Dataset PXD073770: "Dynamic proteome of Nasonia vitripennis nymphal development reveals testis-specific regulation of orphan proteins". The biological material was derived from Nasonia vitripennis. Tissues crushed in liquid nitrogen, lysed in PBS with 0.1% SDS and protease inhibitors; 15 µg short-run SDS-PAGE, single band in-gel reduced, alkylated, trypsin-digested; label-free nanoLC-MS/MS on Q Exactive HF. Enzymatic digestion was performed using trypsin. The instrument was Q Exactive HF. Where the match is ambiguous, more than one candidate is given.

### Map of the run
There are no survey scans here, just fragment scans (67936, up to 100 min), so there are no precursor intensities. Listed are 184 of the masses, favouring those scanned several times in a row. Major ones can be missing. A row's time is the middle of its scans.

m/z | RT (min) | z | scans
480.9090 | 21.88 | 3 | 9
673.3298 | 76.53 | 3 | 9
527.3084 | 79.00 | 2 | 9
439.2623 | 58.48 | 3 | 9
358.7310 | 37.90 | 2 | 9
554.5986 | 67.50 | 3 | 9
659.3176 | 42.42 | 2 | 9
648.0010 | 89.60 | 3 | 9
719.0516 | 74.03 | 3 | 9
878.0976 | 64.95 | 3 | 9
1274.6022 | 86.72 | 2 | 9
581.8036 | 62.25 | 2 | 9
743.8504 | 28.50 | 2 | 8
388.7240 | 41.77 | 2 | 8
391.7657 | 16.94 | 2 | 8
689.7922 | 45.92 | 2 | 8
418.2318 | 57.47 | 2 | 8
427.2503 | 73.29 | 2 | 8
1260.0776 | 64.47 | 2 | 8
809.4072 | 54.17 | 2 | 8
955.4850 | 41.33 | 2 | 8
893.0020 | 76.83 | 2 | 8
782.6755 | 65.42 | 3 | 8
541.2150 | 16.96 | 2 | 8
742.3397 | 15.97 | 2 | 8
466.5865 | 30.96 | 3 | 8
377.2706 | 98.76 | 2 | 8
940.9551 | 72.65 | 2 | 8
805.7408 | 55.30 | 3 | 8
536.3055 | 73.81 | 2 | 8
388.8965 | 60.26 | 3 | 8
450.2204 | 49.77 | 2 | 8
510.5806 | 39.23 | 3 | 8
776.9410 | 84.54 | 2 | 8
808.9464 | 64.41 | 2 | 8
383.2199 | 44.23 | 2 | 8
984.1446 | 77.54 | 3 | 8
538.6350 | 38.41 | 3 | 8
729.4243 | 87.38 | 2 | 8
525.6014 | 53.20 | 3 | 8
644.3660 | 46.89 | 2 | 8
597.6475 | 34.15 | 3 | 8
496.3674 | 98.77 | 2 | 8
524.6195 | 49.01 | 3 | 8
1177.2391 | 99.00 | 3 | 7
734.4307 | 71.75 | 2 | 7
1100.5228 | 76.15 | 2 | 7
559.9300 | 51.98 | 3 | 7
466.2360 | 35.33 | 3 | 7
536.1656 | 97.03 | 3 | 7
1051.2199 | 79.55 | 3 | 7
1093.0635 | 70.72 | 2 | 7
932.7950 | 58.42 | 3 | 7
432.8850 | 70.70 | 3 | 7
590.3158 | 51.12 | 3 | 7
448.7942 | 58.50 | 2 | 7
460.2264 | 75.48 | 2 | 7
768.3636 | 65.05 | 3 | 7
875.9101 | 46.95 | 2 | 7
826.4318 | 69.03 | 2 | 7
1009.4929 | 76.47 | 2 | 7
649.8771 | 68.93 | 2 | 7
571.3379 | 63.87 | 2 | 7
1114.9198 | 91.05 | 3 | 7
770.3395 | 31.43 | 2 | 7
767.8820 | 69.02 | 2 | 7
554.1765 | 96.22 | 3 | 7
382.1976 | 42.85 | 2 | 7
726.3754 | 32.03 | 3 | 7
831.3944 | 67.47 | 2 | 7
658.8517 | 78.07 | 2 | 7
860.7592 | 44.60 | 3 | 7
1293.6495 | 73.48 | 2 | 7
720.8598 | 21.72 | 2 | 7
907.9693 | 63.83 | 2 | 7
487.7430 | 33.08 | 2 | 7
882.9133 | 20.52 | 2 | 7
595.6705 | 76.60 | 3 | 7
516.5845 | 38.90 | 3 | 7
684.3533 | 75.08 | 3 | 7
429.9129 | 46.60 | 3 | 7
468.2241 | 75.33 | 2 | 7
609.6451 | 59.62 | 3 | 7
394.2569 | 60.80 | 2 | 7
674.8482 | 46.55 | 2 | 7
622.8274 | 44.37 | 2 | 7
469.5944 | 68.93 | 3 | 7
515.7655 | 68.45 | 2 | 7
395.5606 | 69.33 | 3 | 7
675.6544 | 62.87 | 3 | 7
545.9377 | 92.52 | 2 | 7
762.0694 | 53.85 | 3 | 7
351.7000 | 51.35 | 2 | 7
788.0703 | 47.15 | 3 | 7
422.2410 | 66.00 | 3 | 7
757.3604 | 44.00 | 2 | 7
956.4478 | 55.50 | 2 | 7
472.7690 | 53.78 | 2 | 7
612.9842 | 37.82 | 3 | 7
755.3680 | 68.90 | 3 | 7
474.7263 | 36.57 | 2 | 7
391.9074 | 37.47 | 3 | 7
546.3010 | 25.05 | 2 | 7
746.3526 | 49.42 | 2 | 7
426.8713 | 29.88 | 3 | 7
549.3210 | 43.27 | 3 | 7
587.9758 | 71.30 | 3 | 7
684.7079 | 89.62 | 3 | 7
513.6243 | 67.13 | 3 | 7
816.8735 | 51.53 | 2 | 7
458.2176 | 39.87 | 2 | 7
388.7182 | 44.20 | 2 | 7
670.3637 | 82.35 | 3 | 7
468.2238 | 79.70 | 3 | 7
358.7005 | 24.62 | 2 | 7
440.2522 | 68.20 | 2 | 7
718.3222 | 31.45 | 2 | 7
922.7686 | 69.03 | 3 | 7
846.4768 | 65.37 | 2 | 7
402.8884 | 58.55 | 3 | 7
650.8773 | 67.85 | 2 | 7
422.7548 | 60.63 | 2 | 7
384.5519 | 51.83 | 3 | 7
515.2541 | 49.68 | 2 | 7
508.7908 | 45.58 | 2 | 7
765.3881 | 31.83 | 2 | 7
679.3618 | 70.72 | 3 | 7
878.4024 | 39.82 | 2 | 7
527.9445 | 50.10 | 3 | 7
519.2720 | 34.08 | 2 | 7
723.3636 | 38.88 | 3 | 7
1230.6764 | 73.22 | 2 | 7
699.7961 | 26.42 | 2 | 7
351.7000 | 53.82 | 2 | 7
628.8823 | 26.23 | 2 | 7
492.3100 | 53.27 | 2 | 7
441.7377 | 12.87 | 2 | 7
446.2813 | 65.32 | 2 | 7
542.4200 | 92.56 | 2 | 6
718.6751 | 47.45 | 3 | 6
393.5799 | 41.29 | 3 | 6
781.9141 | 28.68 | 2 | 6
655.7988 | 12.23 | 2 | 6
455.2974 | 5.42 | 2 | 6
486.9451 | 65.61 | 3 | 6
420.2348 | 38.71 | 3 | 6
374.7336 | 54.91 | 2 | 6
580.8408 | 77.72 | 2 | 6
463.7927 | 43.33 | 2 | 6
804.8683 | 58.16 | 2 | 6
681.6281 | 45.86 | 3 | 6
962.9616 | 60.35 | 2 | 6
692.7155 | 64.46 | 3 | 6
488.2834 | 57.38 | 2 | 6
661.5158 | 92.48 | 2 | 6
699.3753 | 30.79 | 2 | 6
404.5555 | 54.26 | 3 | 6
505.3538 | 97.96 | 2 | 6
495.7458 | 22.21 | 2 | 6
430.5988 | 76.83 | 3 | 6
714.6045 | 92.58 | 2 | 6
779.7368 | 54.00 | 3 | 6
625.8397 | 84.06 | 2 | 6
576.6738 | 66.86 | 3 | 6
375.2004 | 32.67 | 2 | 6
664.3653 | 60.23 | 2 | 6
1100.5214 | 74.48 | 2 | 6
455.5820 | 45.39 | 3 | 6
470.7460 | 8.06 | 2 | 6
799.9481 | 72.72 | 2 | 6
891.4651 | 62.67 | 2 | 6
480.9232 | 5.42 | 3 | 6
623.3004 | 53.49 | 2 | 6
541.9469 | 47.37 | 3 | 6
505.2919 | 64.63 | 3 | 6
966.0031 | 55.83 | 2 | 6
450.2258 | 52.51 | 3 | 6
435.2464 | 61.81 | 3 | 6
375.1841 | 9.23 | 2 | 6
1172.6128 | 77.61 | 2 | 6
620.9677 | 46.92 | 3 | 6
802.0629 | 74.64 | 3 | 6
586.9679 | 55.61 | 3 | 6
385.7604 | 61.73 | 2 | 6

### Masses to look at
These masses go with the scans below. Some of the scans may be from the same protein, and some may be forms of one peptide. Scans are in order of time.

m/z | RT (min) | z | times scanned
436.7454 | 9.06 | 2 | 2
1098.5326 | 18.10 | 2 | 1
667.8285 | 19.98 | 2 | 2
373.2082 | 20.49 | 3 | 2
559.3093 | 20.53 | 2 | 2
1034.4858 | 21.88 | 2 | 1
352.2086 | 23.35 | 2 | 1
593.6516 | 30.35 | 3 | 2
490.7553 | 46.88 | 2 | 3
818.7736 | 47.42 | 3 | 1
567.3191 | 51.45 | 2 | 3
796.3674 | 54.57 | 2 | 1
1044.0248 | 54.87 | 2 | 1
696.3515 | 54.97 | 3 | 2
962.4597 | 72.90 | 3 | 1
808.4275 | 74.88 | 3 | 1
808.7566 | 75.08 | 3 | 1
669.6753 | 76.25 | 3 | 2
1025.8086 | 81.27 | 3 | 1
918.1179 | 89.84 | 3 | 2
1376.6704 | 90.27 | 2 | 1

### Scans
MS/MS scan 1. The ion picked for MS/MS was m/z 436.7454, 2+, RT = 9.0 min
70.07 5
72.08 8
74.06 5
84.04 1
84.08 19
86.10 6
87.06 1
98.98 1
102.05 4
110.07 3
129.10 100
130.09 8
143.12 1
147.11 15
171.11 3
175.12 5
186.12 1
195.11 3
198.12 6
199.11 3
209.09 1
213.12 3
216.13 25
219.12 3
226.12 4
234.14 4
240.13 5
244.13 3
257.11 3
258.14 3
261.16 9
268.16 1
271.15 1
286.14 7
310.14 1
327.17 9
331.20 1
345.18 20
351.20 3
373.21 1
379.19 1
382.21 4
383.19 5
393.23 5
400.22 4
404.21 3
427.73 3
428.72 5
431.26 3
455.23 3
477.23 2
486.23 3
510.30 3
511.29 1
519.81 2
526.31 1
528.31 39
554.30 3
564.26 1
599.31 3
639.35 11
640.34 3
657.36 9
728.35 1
Proposed peptide: SKEPGLNK - 99%
Peak assignments:
- immonium P, 70.07
- immonium E-H2O, 84.04
- immonium K-NH3, 84.08
- immonium L/I, 86.10
- immonium N, 87.06
- immonium E, 102.05
- y1-H2O, 129.10
- y1-NH3, 130.09
- GL-CO internal, 143.12
- y1, 147.11
- GL internal, 171.11
- b2-H2O, 198.12
- b2-NH3, 199.11
- b2, 216.13
- KE-H2O internal, 240.13
- y2-NH3, 244.13
- KE internal, 258.14
- y2, 261.16
- PGL internal, 268.16
- b3-H2O, 327.17
- b3, 345.18
- PGLN internal, 382.21
- y7²⁺, 393.23
- y4, 431.26
- y5-NH3, 511.29
- y5, 528.31
- y6-H2O, 639.35
- y6, 657.36

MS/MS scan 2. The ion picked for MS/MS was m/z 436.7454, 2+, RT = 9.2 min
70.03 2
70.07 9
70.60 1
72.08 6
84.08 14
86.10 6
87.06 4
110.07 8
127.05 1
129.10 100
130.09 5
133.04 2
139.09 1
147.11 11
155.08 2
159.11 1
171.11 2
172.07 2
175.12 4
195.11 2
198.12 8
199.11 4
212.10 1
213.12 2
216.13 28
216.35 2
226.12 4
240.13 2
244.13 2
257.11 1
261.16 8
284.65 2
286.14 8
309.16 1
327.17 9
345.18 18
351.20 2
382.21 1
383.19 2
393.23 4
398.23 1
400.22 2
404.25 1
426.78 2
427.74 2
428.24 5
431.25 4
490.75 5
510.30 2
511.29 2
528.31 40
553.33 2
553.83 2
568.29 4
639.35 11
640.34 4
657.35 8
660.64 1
Same precursor as scan 1 and at about the same time. Shared peaks include that scan's b2, b3, y1, y2, y5, y6 and y7²⁺.
Proposed peptide: SKEPGLNK - 99%
Peak assignments:
- immonium P, 70.07
- immonium K-NH3, 84.08
- immonium L/I, 86.10
- immonium N, 87.06
- y1-H2O, 129.10
- y1-NH3, 130.09
- y1, 147.11
- PG internal, 155.08
- GL internal, 171.11
- b2-H2O, 198.12
- b2-NH3, 199.11
- b2, 216.13
- y2-NH3, 244.13
- y2, 261.16
- b3-H2O, 327.17
- b3, 345.18
- PGLN internal, 382.21
- y7²⁺, 393.23
- parent-H2O²⁺, 427.74
- y5-NH3, 511.29
- y5, 528.31
- y6-H2O, 639.35
- y6, 657.35

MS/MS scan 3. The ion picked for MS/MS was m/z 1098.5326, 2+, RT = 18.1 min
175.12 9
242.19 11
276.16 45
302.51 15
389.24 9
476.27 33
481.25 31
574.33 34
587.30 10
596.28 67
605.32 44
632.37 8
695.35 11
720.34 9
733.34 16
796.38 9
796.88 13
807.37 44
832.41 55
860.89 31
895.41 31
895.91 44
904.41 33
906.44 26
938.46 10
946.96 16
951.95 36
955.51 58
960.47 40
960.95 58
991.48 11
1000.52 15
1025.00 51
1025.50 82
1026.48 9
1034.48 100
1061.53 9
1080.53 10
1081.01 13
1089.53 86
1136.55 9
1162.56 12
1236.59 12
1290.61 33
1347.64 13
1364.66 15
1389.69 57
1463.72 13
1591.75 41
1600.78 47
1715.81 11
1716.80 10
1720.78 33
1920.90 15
Proposed peptide: KGSAHDHVQTTQVSDESLKE - 99%
Peak assignments:
- LK internal, 242.19
- y2, 276.16
- y3, 389.24
- y4, 476.27
- b5, 481.25
- y5-H2O, 587.30
- b6, 596.28
- y5, 605.32
- b13²⁺, 695.35
- y6, 720.34
- b7, 733.34
- b15²⁺, 796.38
- b15²⁺+i, 796.88
- y7, 807.37
- b8, 832.41
- b16²⁺, 860.89
- b17-H2O²⁺, 895.41
- b17-NH3²⁺, 895.91
- b17²⁺, 904.41
- y8, 906.44
- b18-H2O²⁺, 951.95
- b9, 960.47
- b18²⁺, 960.95
- b19²⁺, 1025.00
- b19²⁺+i, 1025.50
- y19²⁺, 1034.48
- b10, 1061.53
- parent-H2O²⁺, 1089.53
- b11, 1162.56
- y11, 1236.59
- b12, 1290.61
- y12-NH3, 1347.64
- y12, 1364.66
- b13, 1389.69
- y13, 1463.72
- b15, 1591.75
- y14, 1600.78
- y15, 1715.81
- b16, 1720.78
- b18, 1920.90

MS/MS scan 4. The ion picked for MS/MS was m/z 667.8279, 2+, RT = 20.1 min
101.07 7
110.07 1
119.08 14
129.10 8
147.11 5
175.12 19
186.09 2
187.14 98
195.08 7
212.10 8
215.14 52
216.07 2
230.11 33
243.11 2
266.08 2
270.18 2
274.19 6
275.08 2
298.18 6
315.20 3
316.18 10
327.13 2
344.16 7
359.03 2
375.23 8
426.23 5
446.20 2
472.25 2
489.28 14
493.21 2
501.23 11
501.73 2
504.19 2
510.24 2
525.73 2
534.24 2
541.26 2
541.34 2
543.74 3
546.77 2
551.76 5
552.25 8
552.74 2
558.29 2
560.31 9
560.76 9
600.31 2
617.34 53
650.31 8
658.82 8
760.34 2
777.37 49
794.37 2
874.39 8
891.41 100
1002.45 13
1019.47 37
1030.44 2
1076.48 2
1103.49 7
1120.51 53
Proposed peptide: TLTQNC(+57.02)GANTVR - 99%
Peak assignments:
- immonium Q, 101.07
- y1, 175.12
- AN internal, 186.09
- a2, 187.14
- TQ-H2O internal, 212.10
- b2, 215.14
- TQ internal, 230.11
- QN internal, 243.11
- y2, 274.19
- NC(+57.02) internal, 275.08
- b3-H2O, 298.18
- b3, 316.18
- TQN internal, 344.16
- y3, 375.23
- b4-H2O, 426.23
- y8²⁺, 446.20
- y4-NH3, 472.25
- y4, 489.28
- y9-H2O²⁺, 501.23
- y9-NH3²⁺, 501.73
- TQNC(+57.02) internal, 504.19
- y9²⁺, 510.24
- b5-NH3, 541.26
- y10-H2O²⁺, 551.76
- y10-NH3²⁺, 552.25
- b5, 558.29
- y5, 560.31
- y10²⁺, 560.76
- y6-NH3, 600.31
- y6, 617.34
- parent-H2O²⁺, 658.82
- y7-NH3, 760.34
- y7, 777.37
- y8-NH3, 874.39
- y8, 891.41
- y9-NH3, 1002.45
- y9, 1019.47
- y10-NH3, 1103.49
- y10, 1120.51

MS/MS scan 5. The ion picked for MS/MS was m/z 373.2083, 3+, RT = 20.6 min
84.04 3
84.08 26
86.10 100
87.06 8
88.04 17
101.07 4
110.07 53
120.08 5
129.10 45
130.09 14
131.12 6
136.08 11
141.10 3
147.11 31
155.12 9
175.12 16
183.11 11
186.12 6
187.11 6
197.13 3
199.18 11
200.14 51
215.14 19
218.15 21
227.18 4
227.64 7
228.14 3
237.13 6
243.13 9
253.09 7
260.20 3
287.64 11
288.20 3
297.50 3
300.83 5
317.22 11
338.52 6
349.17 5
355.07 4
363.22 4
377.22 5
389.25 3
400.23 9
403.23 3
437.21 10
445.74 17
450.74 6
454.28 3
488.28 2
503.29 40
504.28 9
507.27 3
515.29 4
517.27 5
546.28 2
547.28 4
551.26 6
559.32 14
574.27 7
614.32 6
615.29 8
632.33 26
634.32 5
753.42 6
Proposed peptide: NIHDALHVAK - 99%
Peak assignments:
- immonium K-NH3, 84.08
- immonium L/I, 86.10
- a1, 87.06
- immonium D, 88.04
- immonium H, 110.07
- y1-H2O, 129.10
- y1-NH3, 130.09
- y1, 147.11
- a2, 200.14
- y2, 218.15
- y4²⁺, 227.64
- b2, 228.14
- HV internal, 237.13
- HD internal, 253.09
- y8³⁺, 297.50
- y3, 317.22
- y7²⁺, 377.22
- IHDA internal, 437.21
- y8²⁺, 445.74
- b8²⁺, 450.74
- y4, 454.28
- b5, 551.26
- y7, 753.42

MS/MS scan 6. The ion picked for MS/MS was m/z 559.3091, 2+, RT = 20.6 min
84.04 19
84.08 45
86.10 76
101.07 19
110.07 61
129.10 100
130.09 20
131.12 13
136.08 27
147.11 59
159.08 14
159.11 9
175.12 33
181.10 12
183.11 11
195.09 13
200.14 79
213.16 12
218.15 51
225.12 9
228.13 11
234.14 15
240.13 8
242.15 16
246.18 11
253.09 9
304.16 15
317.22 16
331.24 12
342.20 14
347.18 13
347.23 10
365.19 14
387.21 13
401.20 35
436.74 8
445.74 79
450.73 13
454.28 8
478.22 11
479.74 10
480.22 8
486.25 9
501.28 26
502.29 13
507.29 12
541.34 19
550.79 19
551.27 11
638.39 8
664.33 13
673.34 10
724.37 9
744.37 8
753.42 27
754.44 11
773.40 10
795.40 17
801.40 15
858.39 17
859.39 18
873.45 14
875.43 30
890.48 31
Same neutral mass as scan 5, in a different charge state and at about the same time. The peaks in common include that scan's b2, b8²⁺, y1, y2, y3, y4, y7 and y8²⁺.
Proposed peptide: NIHDALHVAK - 99%
Peak assignments:
- immonium K-NH3, 84.08
- immonium L/I, 86.10
- immonium H, 110.07
- y1-H2O, 129.10
- y1-NH3, 130.09
- y1, 147.11
- a2, 200.14
- y2, 218.15
- b2, 228.13
- HD internal, 253.09
- y3, 317.22
- b3-H2O, 347.18
- b3, 365.19
- b7²⁺, 401.20
- y8-H2O²⁺, 436.74
- y8²⁺, 445.74
- b8²⁺, 450.73
- y4, 454.28
- b4, 480.22
- b9²⁺, 486.25
- y9²⁺, 502.29
- parent-NH3²⁺, 550.79
- y6, 638.39
- b6, 664.33
- y7, 753.42
- a7, 773.40
- b7, 801.40
- y8, 890.48

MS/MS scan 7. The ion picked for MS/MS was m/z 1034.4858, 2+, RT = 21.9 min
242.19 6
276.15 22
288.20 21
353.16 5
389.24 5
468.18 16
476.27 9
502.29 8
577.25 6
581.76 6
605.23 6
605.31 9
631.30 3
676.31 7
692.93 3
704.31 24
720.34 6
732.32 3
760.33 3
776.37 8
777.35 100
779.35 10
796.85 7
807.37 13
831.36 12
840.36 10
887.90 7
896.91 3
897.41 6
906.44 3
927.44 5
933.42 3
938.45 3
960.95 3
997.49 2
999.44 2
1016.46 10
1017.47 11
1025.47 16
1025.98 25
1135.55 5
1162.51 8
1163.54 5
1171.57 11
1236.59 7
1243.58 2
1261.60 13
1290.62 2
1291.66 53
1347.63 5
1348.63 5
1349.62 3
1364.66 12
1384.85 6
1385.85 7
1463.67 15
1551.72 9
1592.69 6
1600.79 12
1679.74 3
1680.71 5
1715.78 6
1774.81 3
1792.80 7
Against scan 3, the neutral mass is about 128.09 Da lighter. Shared peaks include scan 3's y5, y6, y7, y8, y11, y12, y14 and y15. Shifted by that mass: that scan's b5 to 353.16 (b4 here), b6 to 468.18 (b5 here), b8 to 704.31 (b7 here), b10 to 933.42 (b9 here), b12 to 1162.51 (b11 here).
Proposed peptide: GSAHDHVQTTQVSDESLKE - 99%
Peak assignments:
- LK internal, 242.19
- y2, 276.15
- b4, 353.16
- y3, 389.24
- b5, 468.18
- y4, 476.27
- b11²⁺, 581.76
- y5, 605.31
- b12²⁺, 631.30
- a7, 676.31
- b7, 704.31
- y6, 720.34
- b14²⁺, 732.32
- b15²⁺, 796.85
- y7, 807.37
- b16-H2O²⁺, 831.36
- b16²⁺, 840.36
- b17-H2O²⁺, 887.90
- b17²⁺, 896.91
- b17²⁺+i, 897.41
- y8, 906.44
- b9, 933.42
- b18²⁺, 960.95
- b10-H2O, 1016.46
- y9-NH3, 1017.47
- parent-H2O²⁺, 1025.47
- parent-NH3²⁺, 1025.98
- y10, 1135.55
- b11, 1162.51
- y11, 1236.59
- b12-H2O, 1243.58
- b12, 1261.60
- y12-NH3, 1347.63
- b13, 1348.63
- y12, 1364.66
- b14, 1463.67
- b15, 1592.69
- y14, 1600.79
- b16, 1679.74
- y15, 1715.78
- b17-H2O, 1774.81
- b17, 1792.80

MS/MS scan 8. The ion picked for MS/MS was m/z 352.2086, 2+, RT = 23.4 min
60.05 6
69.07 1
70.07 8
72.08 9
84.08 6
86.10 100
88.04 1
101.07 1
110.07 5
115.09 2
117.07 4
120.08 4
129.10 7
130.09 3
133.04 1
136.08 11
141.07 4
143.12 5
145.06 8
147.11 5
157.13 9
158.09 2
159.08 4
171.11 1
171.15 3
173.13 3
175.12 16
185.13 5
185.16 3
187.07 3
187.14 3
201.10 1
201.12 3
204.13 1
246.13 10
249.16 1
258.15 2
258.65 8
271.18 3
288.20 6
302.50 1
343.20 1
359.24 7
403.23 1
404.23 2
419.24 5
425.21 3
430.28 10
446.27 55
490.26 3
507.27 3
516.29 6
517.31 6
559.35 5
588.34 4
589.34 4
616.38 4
Proposed peptide: SGISAIR - 99%
Peak assignments:
- a1, 60.05
- immonium L/I, 86.10
- a2, 117.07
- SA-H2O internal, 141.07
- GI-CO internal, 143.12
- b2, 145.06
- AI-CO internal, 157.13
- y1-NH3, 158.09
- SA internal, 159.08
- GI internal, 171.11
- IS-CO internal, 173.13
- y1, 175.12
- AI internal, 185.13
- IS internal, 201.12
- b3, 258.15
- y2-NH3, 271.18
- y2, 288.20
- parent-H2O²⁺, 343.20
- y3, 359.24
- y4, 446.27
- y5, 559.35
- y6, 616.38

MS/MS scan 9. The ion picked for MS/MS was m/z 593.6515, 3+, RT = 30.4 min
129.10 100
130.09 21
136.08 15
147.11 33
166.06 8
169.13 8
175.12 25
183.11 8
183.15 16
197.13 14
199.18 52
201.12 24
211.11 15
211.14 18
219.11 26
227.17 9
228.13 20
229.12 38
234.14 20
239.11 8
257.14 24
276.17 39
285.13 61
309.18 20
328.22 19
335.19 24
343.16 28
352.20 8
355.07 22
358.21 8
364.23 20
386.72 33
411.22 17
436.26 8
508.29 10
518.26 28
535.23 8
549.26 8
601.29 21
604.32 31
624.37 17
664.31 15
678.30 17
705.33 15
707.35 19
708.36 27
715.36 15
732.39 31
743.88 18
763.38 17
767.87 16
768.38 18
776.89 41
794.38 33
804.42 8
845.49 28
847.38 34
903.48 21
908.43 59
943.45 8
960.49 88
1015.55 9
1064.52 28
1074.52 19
Proposed peptide: LLHTLHGVNSDSGLTSK - 99%
Peak assignments:
- y1-H2O, 129.10
- y1-NH3, 130.09
- y1, 147.11
- a2, 199.18
- b2, 227.17
- y2, 234.14
- y3, 335.19
- LHT internal, 352.20
- b6²⁺, 358.21
- b3, 364.23
- b7²⁺, 386.72
- b8²⁺, 436.26
- y15³⁺, 518.26
- y12²⁺, 601.29
- y7, 707.35
- y14²⁺, 708.36
- y15-H2O²⁺, 767.87
- y15-NH3²⁺, 768.38
- y15²⁺, 776.89
- y8, 794.38
- y9, 908.43
- y11, 1064.52

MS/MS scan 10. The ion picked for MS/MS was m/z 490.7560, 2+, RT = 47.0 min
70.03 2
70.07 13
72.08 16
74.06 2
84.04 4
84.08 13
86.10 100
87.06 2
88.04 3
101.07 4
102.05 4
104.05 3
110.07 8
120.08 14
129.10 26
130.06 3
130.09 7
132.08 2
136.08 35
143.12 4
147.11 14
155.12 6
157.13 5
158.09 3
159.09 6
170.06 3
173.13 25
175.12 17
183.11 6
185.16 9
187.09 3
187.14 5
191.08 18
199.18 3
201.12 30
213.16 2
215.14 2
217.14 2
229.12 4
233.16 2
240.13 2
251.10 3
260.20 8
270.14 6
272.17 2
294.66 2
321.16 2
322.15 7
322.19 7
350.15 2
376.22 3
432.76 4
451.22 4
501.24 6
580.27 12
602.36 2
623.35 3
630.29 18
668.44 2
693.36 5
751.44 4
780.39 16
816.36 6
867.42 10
Proposed peptide: LSSLEEFR - 99%
Peak assignments:
- immonium E-H2O, 84.04
- immonium L/I, 86.10
- immonium E, 102.05
- immonium F, 120.08
- y1-NH3, 158.09
- a2, 173.13
- y1, 175.12
- b2-H2O, 183.11
- b2, 201.12
- b3-H2O, 270.14
- y2, 322.19
- y4, 580.27
- y5, 693.36
- y6, 780.39
- y7, 867.42

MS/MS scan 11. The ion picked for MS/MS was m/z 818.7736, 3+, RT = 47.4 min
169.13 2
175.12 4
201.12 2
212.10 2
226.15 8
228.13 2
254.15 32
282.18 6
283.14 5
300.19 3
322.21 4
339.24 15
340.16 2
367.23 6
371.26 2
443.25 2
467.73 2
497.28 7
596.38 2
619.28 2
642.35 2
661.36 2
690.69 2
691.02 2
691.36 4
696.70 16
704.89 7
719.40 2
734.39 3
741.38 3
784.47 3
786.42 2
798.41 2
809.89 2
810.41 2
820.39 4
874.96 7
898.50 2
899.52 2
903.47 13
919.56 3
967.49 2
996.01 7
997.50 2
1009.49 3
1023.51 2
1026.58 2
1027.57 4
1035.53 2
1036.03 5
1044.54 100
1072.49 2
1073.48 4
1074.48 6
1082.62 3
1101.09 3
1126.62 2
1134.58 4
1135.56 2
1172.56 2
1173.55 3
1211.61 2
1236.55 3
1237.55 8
Proposed peptide: GPVIPGQGPGINRPPTGPAPQQYR - 90%
Peak assignments:
- y1, 175.12
- GPG internal, 212.10
- a3, 226.15
- IN internal, 228.13
- b3, 254.15
- PGQ internal, 283.14
- a4, 339.24
- PGQG internal, 340.16
- b4, 367.23
- b15²⁺, 719.40
- y21³⁺, 734.39
- y13²⁺, 741.38
- y16²⁺, 874.96
- y17²⁺, 903.47
- y18²⁺, 967.49
- y19²⁺, 996.01
- y20-H2O²⁺, 1035.53
- y20-NH3²⁺, 1036.03
- y20²⁺, 1044.54
- y21²⁺, 1101.09
- y11, 1211.61

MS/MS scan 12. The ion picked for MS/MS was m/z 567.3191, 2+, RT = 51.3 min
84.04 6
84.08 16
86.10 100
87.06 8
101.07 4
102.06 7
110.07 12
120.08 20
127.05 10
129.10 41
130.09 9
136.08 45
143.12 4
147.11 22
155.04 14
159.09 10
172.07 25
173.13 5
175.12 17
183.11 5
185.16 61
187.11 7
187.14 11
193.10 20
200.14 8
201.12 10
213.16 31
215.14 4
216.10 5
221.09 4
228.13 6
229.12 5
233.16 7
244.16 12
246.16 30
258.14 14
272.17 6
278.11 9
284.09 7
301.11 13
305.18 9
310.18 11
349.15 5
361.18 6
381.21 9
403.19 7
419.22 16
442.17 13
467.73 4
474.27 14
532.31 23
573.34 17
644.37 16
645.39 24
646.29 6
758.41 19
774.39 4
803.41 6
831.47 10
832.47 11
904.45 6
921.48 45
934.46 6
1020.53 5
Proposed peptide: IVYNAVLDAR - 99%
Peak assignments:
- immonium L/I, 86.10
- immonium N, 87.06
- immonium Y, 136.08
- y1, 175.12
- a2, 185.16
- LD-CO internal, 201.12
- b2, 213.16
- LD internal, 229.12
- y2, 246.16
- YN internal, 278.11
- YNA internal, 349.15
- y3, 361.18
- y4, 474.27
- y5, 573.34
- y6, 644.37
- y7, 758.41
- y8-NH3, 904.45
- y8, 921.48

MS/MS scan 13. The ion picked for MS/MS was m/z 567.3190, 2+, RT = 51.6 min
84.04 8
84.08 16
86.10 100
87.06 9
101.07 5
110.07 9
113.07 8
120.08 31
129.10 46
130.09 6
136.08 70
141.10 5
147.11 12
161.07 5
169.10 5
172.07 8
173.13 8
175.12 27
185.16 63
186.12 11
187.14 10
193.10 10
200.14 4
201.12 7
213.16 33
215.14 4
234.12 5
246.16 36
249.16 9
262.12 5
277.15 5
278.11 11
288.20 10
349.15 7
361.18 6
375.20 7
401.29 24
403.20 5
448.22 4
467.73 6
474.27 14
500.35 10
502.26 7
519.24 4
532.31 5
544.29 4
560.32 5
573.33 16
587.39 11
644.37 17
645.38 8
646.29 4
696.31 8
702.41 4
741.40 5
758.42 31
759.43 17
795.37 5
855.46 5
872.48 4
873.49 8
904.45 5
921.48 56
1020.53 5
Same precursor as scan 12 and at about the same time. The peaks in common include scan 12's y1, y2, y3, y4, y5, y6, y7 and y8.
Proposed peptide: IVYNAVLDAR - 99%
Peak assignments:
- immonium L/I, 86.10
- immonium N, 87.06
- immonium Y, 136.08
- y1, 175.12
- a2, 185.16
- b2, 213.16
- y2, 246.16
- YN internal, 278.11
- YNA internal, 349.15
- y3, 361.18
- y4, 474.27
- y9-NH3²⁺, 502.26
- y5, 573.33
- y6, 644.37
- y7, 758.42
- y8-NH3, 904.45
- y8, 921.48
Likely interfering peptide: GKNFLYTNGNSVIIR (3+, m/z 565.98): b2 186.12, y2 288.20, y3 401.29, y4 500.35, b5 560.32, y5 587.39

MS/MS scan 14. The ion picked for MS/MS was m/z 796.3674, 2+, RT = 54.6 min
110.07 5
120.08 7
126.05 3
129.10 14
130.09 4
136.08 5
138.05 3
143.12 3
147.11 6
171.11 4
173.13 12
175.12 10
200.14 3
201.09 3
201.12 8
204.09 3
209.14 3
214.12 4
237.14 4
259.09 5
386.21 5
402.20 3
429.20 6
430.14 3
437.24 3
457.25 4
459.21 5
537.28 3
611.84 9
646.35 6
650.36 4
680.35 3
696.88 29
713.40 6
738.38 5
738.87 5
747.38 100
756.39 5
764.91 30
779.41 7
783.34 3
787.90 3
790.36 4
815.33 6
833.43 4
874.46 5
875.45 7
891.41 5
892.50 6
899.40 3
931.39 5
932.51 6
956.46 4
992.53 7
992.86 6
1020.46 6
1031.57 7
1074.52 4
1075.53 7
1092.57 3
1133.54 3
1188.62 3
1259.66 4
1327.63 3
Proposed peptide: TVEEIETWM(+15.99)APNR - 90%
Peak assignments:
- a2, 173.13
- y1, 175.12
- b2, 201.12
- y3, 386.21
- y4, 457.25
- b4, 459.21
- y6, 790.36
- y7, 891.41
- y8-CH4SO, 956.46
- y8, 1020.46
- y9, 1133.54
- y11-CH4SO, 1327.63

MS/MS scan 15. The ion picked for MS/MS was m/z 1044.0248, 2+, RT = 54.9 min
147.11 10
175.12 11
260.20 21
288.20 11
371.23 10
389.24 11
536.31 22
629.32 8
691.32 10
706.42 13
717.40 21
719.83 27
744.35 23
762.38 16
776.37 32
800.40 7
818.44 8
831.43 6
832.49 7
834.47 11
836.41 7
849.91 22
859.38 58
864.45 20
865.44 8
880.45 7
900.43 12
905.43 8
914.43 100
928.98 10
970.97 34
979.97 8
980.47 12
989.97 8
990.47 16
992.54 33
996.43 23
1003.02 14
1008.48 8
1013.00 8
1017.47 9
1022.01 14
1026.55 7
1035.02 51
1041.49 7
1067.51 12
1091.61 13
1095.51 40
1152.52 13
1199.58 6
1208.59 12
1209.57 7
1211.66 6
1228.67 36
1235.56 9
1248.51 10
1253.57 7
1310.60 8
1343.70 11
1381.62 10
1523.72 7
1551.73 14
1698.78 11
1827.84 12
Proposed peptide: TEELRDDHVGTGAGLFEIK - 99%
Peak assignments:
- y1, 147.11
- y2, 260.20
- y3-H2O, 371.23
- y3, 389.24
- y4, 536.31
- b5, 629.32
- b13²⁺, 691.32
- y6, 706.42
- b14²⁺, 719.83
- b6, 744.35
- b15²⁺, 776.37
- y8, 834.47
- b16²⁺, 849.91
- b7, 859.38
- y16²⁺, 864.45
- b17-H2O²⁺, 905.43
- b17²⁺, 914.43
- y17²⁺, 928.98
- b18²⁺, 970.97
- y10, 992.54
- b8, 996.43
- parent-H2O²⁺, 1035.02
- a9, 1067.51
- y11, 1091.61
- b9, 1095.51
- b10, 1152.52
- y12, 1228.67
- b11-H2O, 1235.56
- b11, 1253.57
- b12, 1310.60
- y13, 1343.70
- b13, 1381.62
- b15, 1551.73
- b16, 1698.78
- b17, 1827.84

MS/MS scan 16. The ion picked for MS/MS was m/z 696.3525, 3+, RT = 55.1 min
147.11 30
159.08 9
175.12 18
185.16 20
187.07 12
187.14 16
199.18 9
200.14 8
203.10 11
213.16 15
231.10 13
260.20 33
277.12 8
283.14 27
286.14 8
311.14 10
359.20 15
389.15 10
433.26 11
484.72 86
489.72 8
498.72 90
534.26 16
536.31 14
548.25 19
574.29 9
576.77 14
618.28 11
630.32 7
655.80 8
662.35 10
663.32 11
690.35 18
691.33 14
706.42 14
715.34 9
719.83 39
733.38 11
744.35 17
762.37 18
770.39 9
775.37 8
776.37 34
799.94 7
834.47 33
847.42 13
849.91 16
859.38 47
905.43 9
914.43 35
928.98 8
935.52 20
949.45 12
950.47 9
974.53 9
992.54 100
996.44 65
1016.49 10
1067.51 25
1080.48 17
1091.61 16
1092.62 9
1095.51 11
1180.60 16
Same neutral mass as scan 15, at another charge and at about the same time. Recurring here: that scan's b17²⁺, y1, y2, y4, y8, y10, y11 and y17²⁺.
Proposed peptide: TEELRDDHVGTGAGLFEIK - 99%
Peak assignments:
- y1, 147.11
- GT internal, 159.08
- a2, 203.10
- b2, 231.10
- y2, 260.20
- FE internal, 277.12
- b8-H2O²⁺, 489.72
- b8²⁺, 498.72
- y4, 536.31
- b9²⁺, 548.25
- b10²⁺, 576.77
- b11-H2O²⁺, 618.28
- b12²⁺, 655.80
- parent-H2O³⁺, 690.35
- b13²⁺, 691.33
- b14²⁺, 719.83
- b6, 744.35
- b15²⁺, 776.37
- y8, 834.47
- b16²⁺, 849.91
- b7, 859.38
- b17-H2O²⁺, 905.43
- b17²⁺, 914.43
- y17²⁺, 928.98
- y9, 935.52
- y10-H2O, 974.53
- y10, 992.54
- b8, 996.44
- y11, 1091.61
- b9, 1095.51
Likely interfering peptide: VILGYNASGTELR (2+, m/z 696.88): y1 175.12, b2 213.16, y7 733.38, y8 847.42, y10 1067.51, y11 1180.60

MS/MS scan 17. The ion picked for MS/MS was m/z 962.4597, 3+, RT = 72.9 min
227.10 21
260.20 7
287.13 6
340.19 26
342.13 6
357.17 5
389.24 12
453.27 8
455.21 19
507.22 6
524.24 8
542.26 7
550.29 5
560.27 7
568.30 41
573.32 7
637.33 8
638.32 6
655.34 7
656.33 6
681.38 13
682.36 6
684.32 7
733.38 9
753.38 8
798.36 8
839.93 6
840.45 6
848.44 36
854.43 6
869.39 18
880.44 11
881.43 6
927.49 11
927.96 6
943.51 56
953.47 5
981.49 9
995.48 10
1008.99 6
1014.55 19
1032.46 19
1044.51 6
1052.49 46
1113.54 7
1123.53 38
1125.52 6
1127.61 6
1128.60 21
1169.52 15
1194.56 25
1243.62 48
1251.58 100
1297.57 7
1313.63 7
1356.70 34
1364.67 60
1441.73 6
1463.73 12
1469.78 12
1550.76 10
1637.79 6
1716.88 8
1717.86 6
Proposed peptide: TVRPGLAEFQAEAAFQHYAYSVGGC(+57.02)R - 90%
Peak assignments:
- b10²⁺, 550.29
- y7, 798.36
- y8, 869.39
- b18²⁺, 1008.99
- y9, 1032.46
- b19²⁺, 1044.51
- y10, 1169.52
- y11, 1297.57
- b14, 1441.73
- b16, 1716.88

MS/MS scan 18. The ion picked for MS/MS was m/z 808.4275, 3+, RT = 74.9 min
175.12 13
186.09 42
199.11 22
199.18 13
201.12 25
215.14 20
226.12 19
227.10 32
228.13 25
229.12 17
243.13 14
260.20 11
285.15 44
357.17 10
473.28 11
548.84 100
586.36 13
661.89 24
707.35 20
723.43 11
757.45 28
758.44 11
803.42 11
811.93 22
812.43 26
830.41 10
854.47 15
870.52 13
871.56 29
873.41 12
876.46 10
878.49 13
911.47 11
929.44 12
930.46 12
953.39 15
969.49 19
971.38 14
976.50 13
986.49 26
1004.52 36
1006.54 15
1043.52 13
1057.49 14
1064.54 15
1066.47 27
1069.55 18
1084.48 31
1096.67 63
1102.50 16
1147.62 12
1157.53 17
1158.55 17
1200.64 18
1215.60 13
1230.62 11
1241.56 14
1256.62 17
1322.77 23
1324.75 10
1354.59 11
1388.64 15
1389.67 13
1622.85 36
Proposed peptide: NAVMNAAKPGVLWTDMHLLANR with an M+1 precursor - 85%
Peak assignments:
- y1, 175.12
- b2, 186.09
- b3, 285.15
- y4, 473.28
- y5, 586.36
- y6, 723.43
- y14-NH3²⁺, 803.42
- y14²⁺, 811.93
- y14²⁺+i, 812.43
- y7, 854.47
- y8, 969.49
- y19²⁺, 1069.55
- y10, 1256.62
- y14, 1622.85

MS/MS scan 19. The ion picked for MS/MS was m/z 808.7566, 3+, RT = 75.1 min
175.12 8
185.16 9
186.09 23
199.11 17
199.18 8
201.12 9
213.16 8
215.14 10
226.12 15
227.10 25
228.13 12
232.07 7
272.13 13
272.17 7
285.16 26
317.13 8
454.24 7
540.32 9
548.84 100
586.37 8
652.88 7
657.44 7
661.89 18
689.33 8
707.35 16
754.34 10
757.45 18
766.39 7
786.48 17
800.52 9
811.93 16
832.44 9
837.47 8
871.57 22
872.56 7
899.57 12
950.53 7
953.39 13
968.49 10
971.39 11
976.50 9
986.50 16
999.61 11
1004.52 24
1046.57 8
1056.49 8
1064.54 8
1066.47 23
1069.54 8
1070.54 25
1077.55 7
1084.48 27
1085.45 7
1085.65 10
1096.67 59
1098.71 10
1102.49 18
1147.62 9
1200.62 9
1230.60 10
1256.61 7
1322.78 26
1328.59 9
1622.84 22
Proposed peptide: NAVMNAAKPGVLWTDMHLLANR with an M+2 precursor - 80%; NAVMN(+0.98)AAKPGVLWTDMHLLANR with an M+1 precursor - 5%
Peak assignments for the leading candidate:
- y1, 175.12
- b2, 186.09
- y2-NH3, 272.13
- b3, 285.16
- y5, 586.37
- y14²⁺, 811.93
- y19²⁺, 1069.54
- y9, 1070.54
- y10, 1256.61
- y14, 1622.84

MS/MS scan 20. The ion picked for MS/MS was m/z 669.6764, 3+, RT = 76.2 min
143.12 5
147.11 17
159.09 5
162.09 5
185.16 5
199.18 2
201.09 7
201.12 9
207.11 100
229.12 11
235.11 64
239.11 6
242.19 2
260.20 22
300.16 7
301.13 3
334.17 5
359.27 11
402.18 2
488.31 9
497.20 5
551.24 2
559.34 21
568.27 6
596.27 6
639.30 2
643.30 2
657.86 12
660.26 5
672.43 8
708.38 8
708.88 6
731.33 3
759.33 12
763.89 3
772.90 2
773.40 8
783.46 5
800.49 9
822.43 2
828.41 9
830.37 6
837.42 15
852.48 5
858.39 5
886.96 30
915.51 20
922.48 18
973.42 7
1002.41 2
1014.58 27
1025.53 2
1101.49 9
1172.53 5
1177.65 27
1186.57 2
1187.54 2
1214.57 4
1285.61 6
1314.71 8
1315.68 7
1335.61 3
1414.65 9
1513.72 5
Proposed peptide: YAVEETHYVDQIAEVLK - 99%
Peak assignments:
- y1, 147.11
- AE internal, 201.09
- VE-CO internal, 201.12
- a2, 207.11
- VE internal, 229.12
- b2, 235.11
- TH internal, 239.11
- y2-H2O, 242.19
- y2, 260.20
- AVE internal, 300.16
- b3, 334.17
- y3, 359.27
- THY internal, 402.18
- y4, 488.31
- y5, 559.34
- y11²⁺, 657.86
- y6, 672.43
- y12²⁺, 708.38
- y13-H2O²⁺, 763.89
- y13²⁺, 772.90
- y7-NH3, 783.46
- y7, 800.49
- y14-H2O²⁺, 828.41
- b7, 830.37
- y14²⁺, 837.42
- y15²⁺, 886.96
- y8, 915.51
- y16²⁺, 922.48
- y9, 1014.58
- y10, 1177.65
- y11, 1314.71

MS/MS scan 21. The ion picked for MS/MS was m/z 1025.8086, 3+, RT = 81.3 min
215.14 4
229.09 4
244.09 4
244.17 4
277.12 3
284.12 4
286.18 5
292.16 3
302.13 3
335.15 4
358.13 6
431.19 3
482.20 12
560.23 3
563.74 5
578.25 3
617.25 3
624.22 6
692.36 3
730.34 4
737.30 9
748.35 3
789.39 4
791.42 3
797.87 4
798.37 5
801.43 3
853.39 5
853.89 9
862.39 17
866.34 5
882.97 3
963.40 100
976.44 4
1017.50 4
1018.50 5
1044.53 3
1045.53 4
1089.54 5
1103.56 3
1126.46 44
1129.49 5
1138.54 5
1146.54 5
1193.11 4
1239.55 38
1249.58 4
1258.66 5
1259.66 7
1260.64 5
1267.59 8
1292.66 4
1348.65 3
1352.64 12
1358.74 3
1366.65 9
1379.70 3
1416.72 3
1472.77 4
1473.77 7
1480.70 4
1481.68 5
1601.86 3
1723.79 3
Proposed peptide: EATFEGIDKFEVNNEILYPEIC(+57.02)EC(+57.02)R - 99%
Peak assignments:
- NN internal, 229.09
- NE internal, 244.09
- FE internal, 277.12
- b3-H2O, 284.12
- b3, 302.13
- y2, 335.15
- NNE internal, 358.13
- b4-H2O, 431.19
- y7²⁺, 482.20
- b5-H2O, 560.23
- y8²⁺, 563.74
- b5, 578.25
- b6-H2O, 617.25
- y4, 624.22
- b7-H2O, 730.34
- y5, 737.30
- b7, 748.35
- b14²⁺, 797.87
- y12²⁺, 798.37
- b15-H2O²⁺, 853.39
- b15-NH3²⁺, 853.89
- b15²⁺, 862.39
- y6, 866.34
- y7, 963.40
- y8, 1126.46
- b10, 1138.54
- y9, 1239.55
- y20²⁺, 1249.58
- b11, 1267.59
- b12-H2O, 1348.65
- y10, 1352.64
- b12, 1366.65
- b13, 1480.70
- y11, 1481.68
- b15, 1723.79

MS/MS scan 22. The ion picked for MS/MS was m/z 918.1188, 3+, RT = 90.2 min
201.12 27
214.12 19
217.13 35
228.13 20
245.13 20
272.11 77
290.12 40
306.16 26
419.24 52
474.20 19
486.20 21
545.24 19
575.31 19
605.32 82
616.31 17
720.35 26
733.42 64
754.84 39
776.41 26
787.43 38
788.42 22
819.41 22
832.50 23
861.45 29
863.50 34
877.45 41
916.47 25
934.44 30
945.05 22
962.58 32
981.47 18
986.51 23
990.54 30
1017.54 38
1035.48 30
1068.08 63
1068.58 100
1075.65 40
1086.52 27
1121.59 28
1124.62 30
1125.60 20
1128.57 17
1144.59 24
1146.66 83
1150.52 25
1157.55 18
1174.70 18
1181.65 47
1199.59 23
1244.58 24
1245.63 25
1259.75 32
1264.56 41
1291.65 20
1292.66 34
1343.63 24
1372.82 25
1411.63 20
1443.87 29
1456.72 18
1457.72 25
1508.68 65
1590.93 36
Proposed peptide: AGSFVLLQGGVDVPFNDTDVDWPFR with an M+1 precursor - 98%
Peak assignments:
- GGV internal, 214.12
- y3, 419.24
- PFND internal, 474.20
- y4, 605.32
- y5, 720.35
- y12²⁺, 754.84
- y6, 819.41
- y7, 934.44
- b12, 1144.59
- y9, 1150.52
- y10, 1264.56
- y11, 1411.63
- y12, 1508.68

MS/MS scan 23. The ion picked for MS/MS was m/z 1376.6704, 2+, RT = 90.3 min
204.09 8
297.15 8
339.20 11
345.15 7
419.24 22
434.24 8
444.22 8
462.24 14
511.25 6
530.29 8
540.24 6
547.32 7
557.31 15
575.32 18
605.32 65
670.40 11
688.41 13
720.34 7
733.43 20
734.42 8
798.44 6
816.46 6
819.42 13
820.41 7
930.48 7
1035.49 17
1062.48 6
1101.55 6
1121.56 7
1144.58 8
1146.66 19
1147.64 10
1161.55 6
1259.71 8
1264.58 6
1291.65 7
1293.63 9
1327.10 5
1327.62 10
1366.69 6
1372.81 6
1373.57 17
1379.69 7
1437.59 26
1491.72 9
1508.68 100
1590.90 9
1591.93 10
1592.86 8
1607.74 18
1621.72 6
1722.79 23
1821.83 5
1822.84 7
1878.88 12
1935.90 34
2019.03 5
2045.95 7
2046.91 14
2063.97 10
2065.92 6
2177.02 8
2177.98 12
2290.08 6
Proposed peptide: AGSFVLLQGGVDVPFNDTDVDWPFR with an M+1 precursor - 99%
Peak assignments:
- b4-H2O, 345.15
- y3, 419.24
- a5, 434.24
- b5-H2O, 444.22
- b5, 462.24
- a6, 547.32
- b6-H2O, 557.31
- b6, 575.32
- y4, 605.32
- b7-H2O, 670.40
- b7, 688.41
- y5, 720.34
- b8-H2O, 798.44
- b8, 816.46
- y6, 819.42
- y8, 1035.49
- y10, 1264.58
- y12, 1508.68
- y13, 1607.74
- y14, 1722.79
- y15, 1821.83
- y15+i, 1822.84
- y16, 1878.88
- y17, 1935.90
- y18-H2O, 2045.95
- y18-NH3, 2046.91
- y18, 2063.97
- y19, 2177.02
- y20, 2290.08

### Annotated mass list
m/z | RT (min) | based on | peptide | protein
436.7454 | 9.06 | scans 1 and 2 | SKEPGLNK | Xaa-Pro dipeptidase (A0A7M7QEH8)
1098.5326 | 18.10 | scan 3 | KGSAHDHVQTTQVSDESLKE | T-complex protein 1 subunit gamma (A0A7M6UMW5)
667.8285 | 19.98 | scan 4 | TLTQNC(+57.02)GANTVR | T-complex protein 1 subunit gamma (A0A7M6UMW5)
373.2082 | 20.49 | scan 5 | NIHDALHVAK | T-complex protein 1 subunit gamma (A0A7M6UMW5)
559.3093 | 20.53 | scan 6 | NIHDALHVAK | T-complex protein 1 subunit gamma (A0A7M6UMW5)
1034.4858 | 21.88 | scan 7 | GSAHDHVQTTQVSDESLKE | T-complex protein 1 subunit gamma (A0A7M6UMW5)
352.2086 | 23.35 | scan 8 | SGISAIR | T-complex protein 1 subunit gamma (A0A7M6UMW5)
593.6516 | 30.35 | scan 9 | LLHTLHGVNSDSGLTSK | Xaa-Pro dipeptidase (A0A7M7QEH8)
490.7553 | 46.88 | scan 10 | LSSLEEFR | Xaa-Pro dipeptidase (A0A7M7QEH8)
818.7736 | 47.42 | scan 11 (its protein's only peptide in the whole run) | GPVIPGQGPGINRPPTGPAPQQYR | SS18 N-terminal domain-containing protein (A0A7M7PY71) (rests on one peptide)
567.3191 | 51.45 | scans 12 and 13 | IVYNAVLDAR | Xaa-Pro dipeptidase (A0A7M7QEH8)
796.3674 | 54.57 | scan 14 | TVEEIETWM(+15.99)APNR | Xaa-Pro dipeptidase (A0A7M7QEH8)
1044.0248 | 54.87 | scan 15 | TEELRDDHVGTGAGLFEIK | T-complex protein 1 subunit gamma (A0A7M6UMW5)
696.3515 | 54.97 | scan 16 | TEELRDDHVGTGAGLFEIK | T-complex protein 1 subunit gamma (A0A7M6UMW5)
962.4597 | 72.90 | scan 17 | TVRPGLAEFQAEAAFQHYAYSVGGC(+57.02)R | Xaa-Pro dipeptidase (A0A7M7QEH8)
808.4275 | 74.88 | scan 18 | NAVMNAAKPGVLWTDMHLLANR with an M+1 precursor | Xaa-Pro dipeptidase (A0A7M7QEH8)
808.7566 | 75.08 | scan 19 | NAVMNAAKPGVLWTDMHLLANR with an M+2 precursor (uncertain) | Xaa-Pro dipeptidase (A0A7M7QEH8)
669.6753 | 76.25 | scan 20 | YAVEETHYVDQIAEVLK | Xaa-Pro dipeptidase (A0A7M7QEH8)
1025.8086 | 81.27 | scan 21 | EATFEGIDKFEVNNEILYPEIC(+57.02)EC(+57.02)R | Xaa-Pro dipeptidase (A0A7M7QEH8)
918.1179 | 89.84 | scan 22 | AGSFVLLQGGVDVPFNDTDVDWPFR with an M+1 precursor | Xaa-Pro dipeptidase (A0A7M7QEH8)
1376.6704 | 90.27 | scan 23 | AGSFVLLQGGVDVPFNDTDVDWPFR with an M+1 precursor | Xaa-Pro dipeptidase (A0A7M7QEH8)

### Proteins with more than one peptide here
- Scans 1, 2, 9, 10, 12, 13, 14, 17, 18, 19, 20, 21, 22 and 23: 10 peptides of Xaa-Pro dipeptidase (A0A7M7QEH8). These scans cover residues 105-129, 174-181, 184-200, 206-247, 275-300, 367-398, 453-460 and 535-547 of its 559 residues.
- Scans 3, 4, 5, 6, 7, 8, 15 and 16: 6 peptides of T-complex protein 1 subunit gamma (A0A7M6UMW5). These scans cover residues 310-316, 338-356, 393-402, 453-464 and 531-550 of its 550 residues.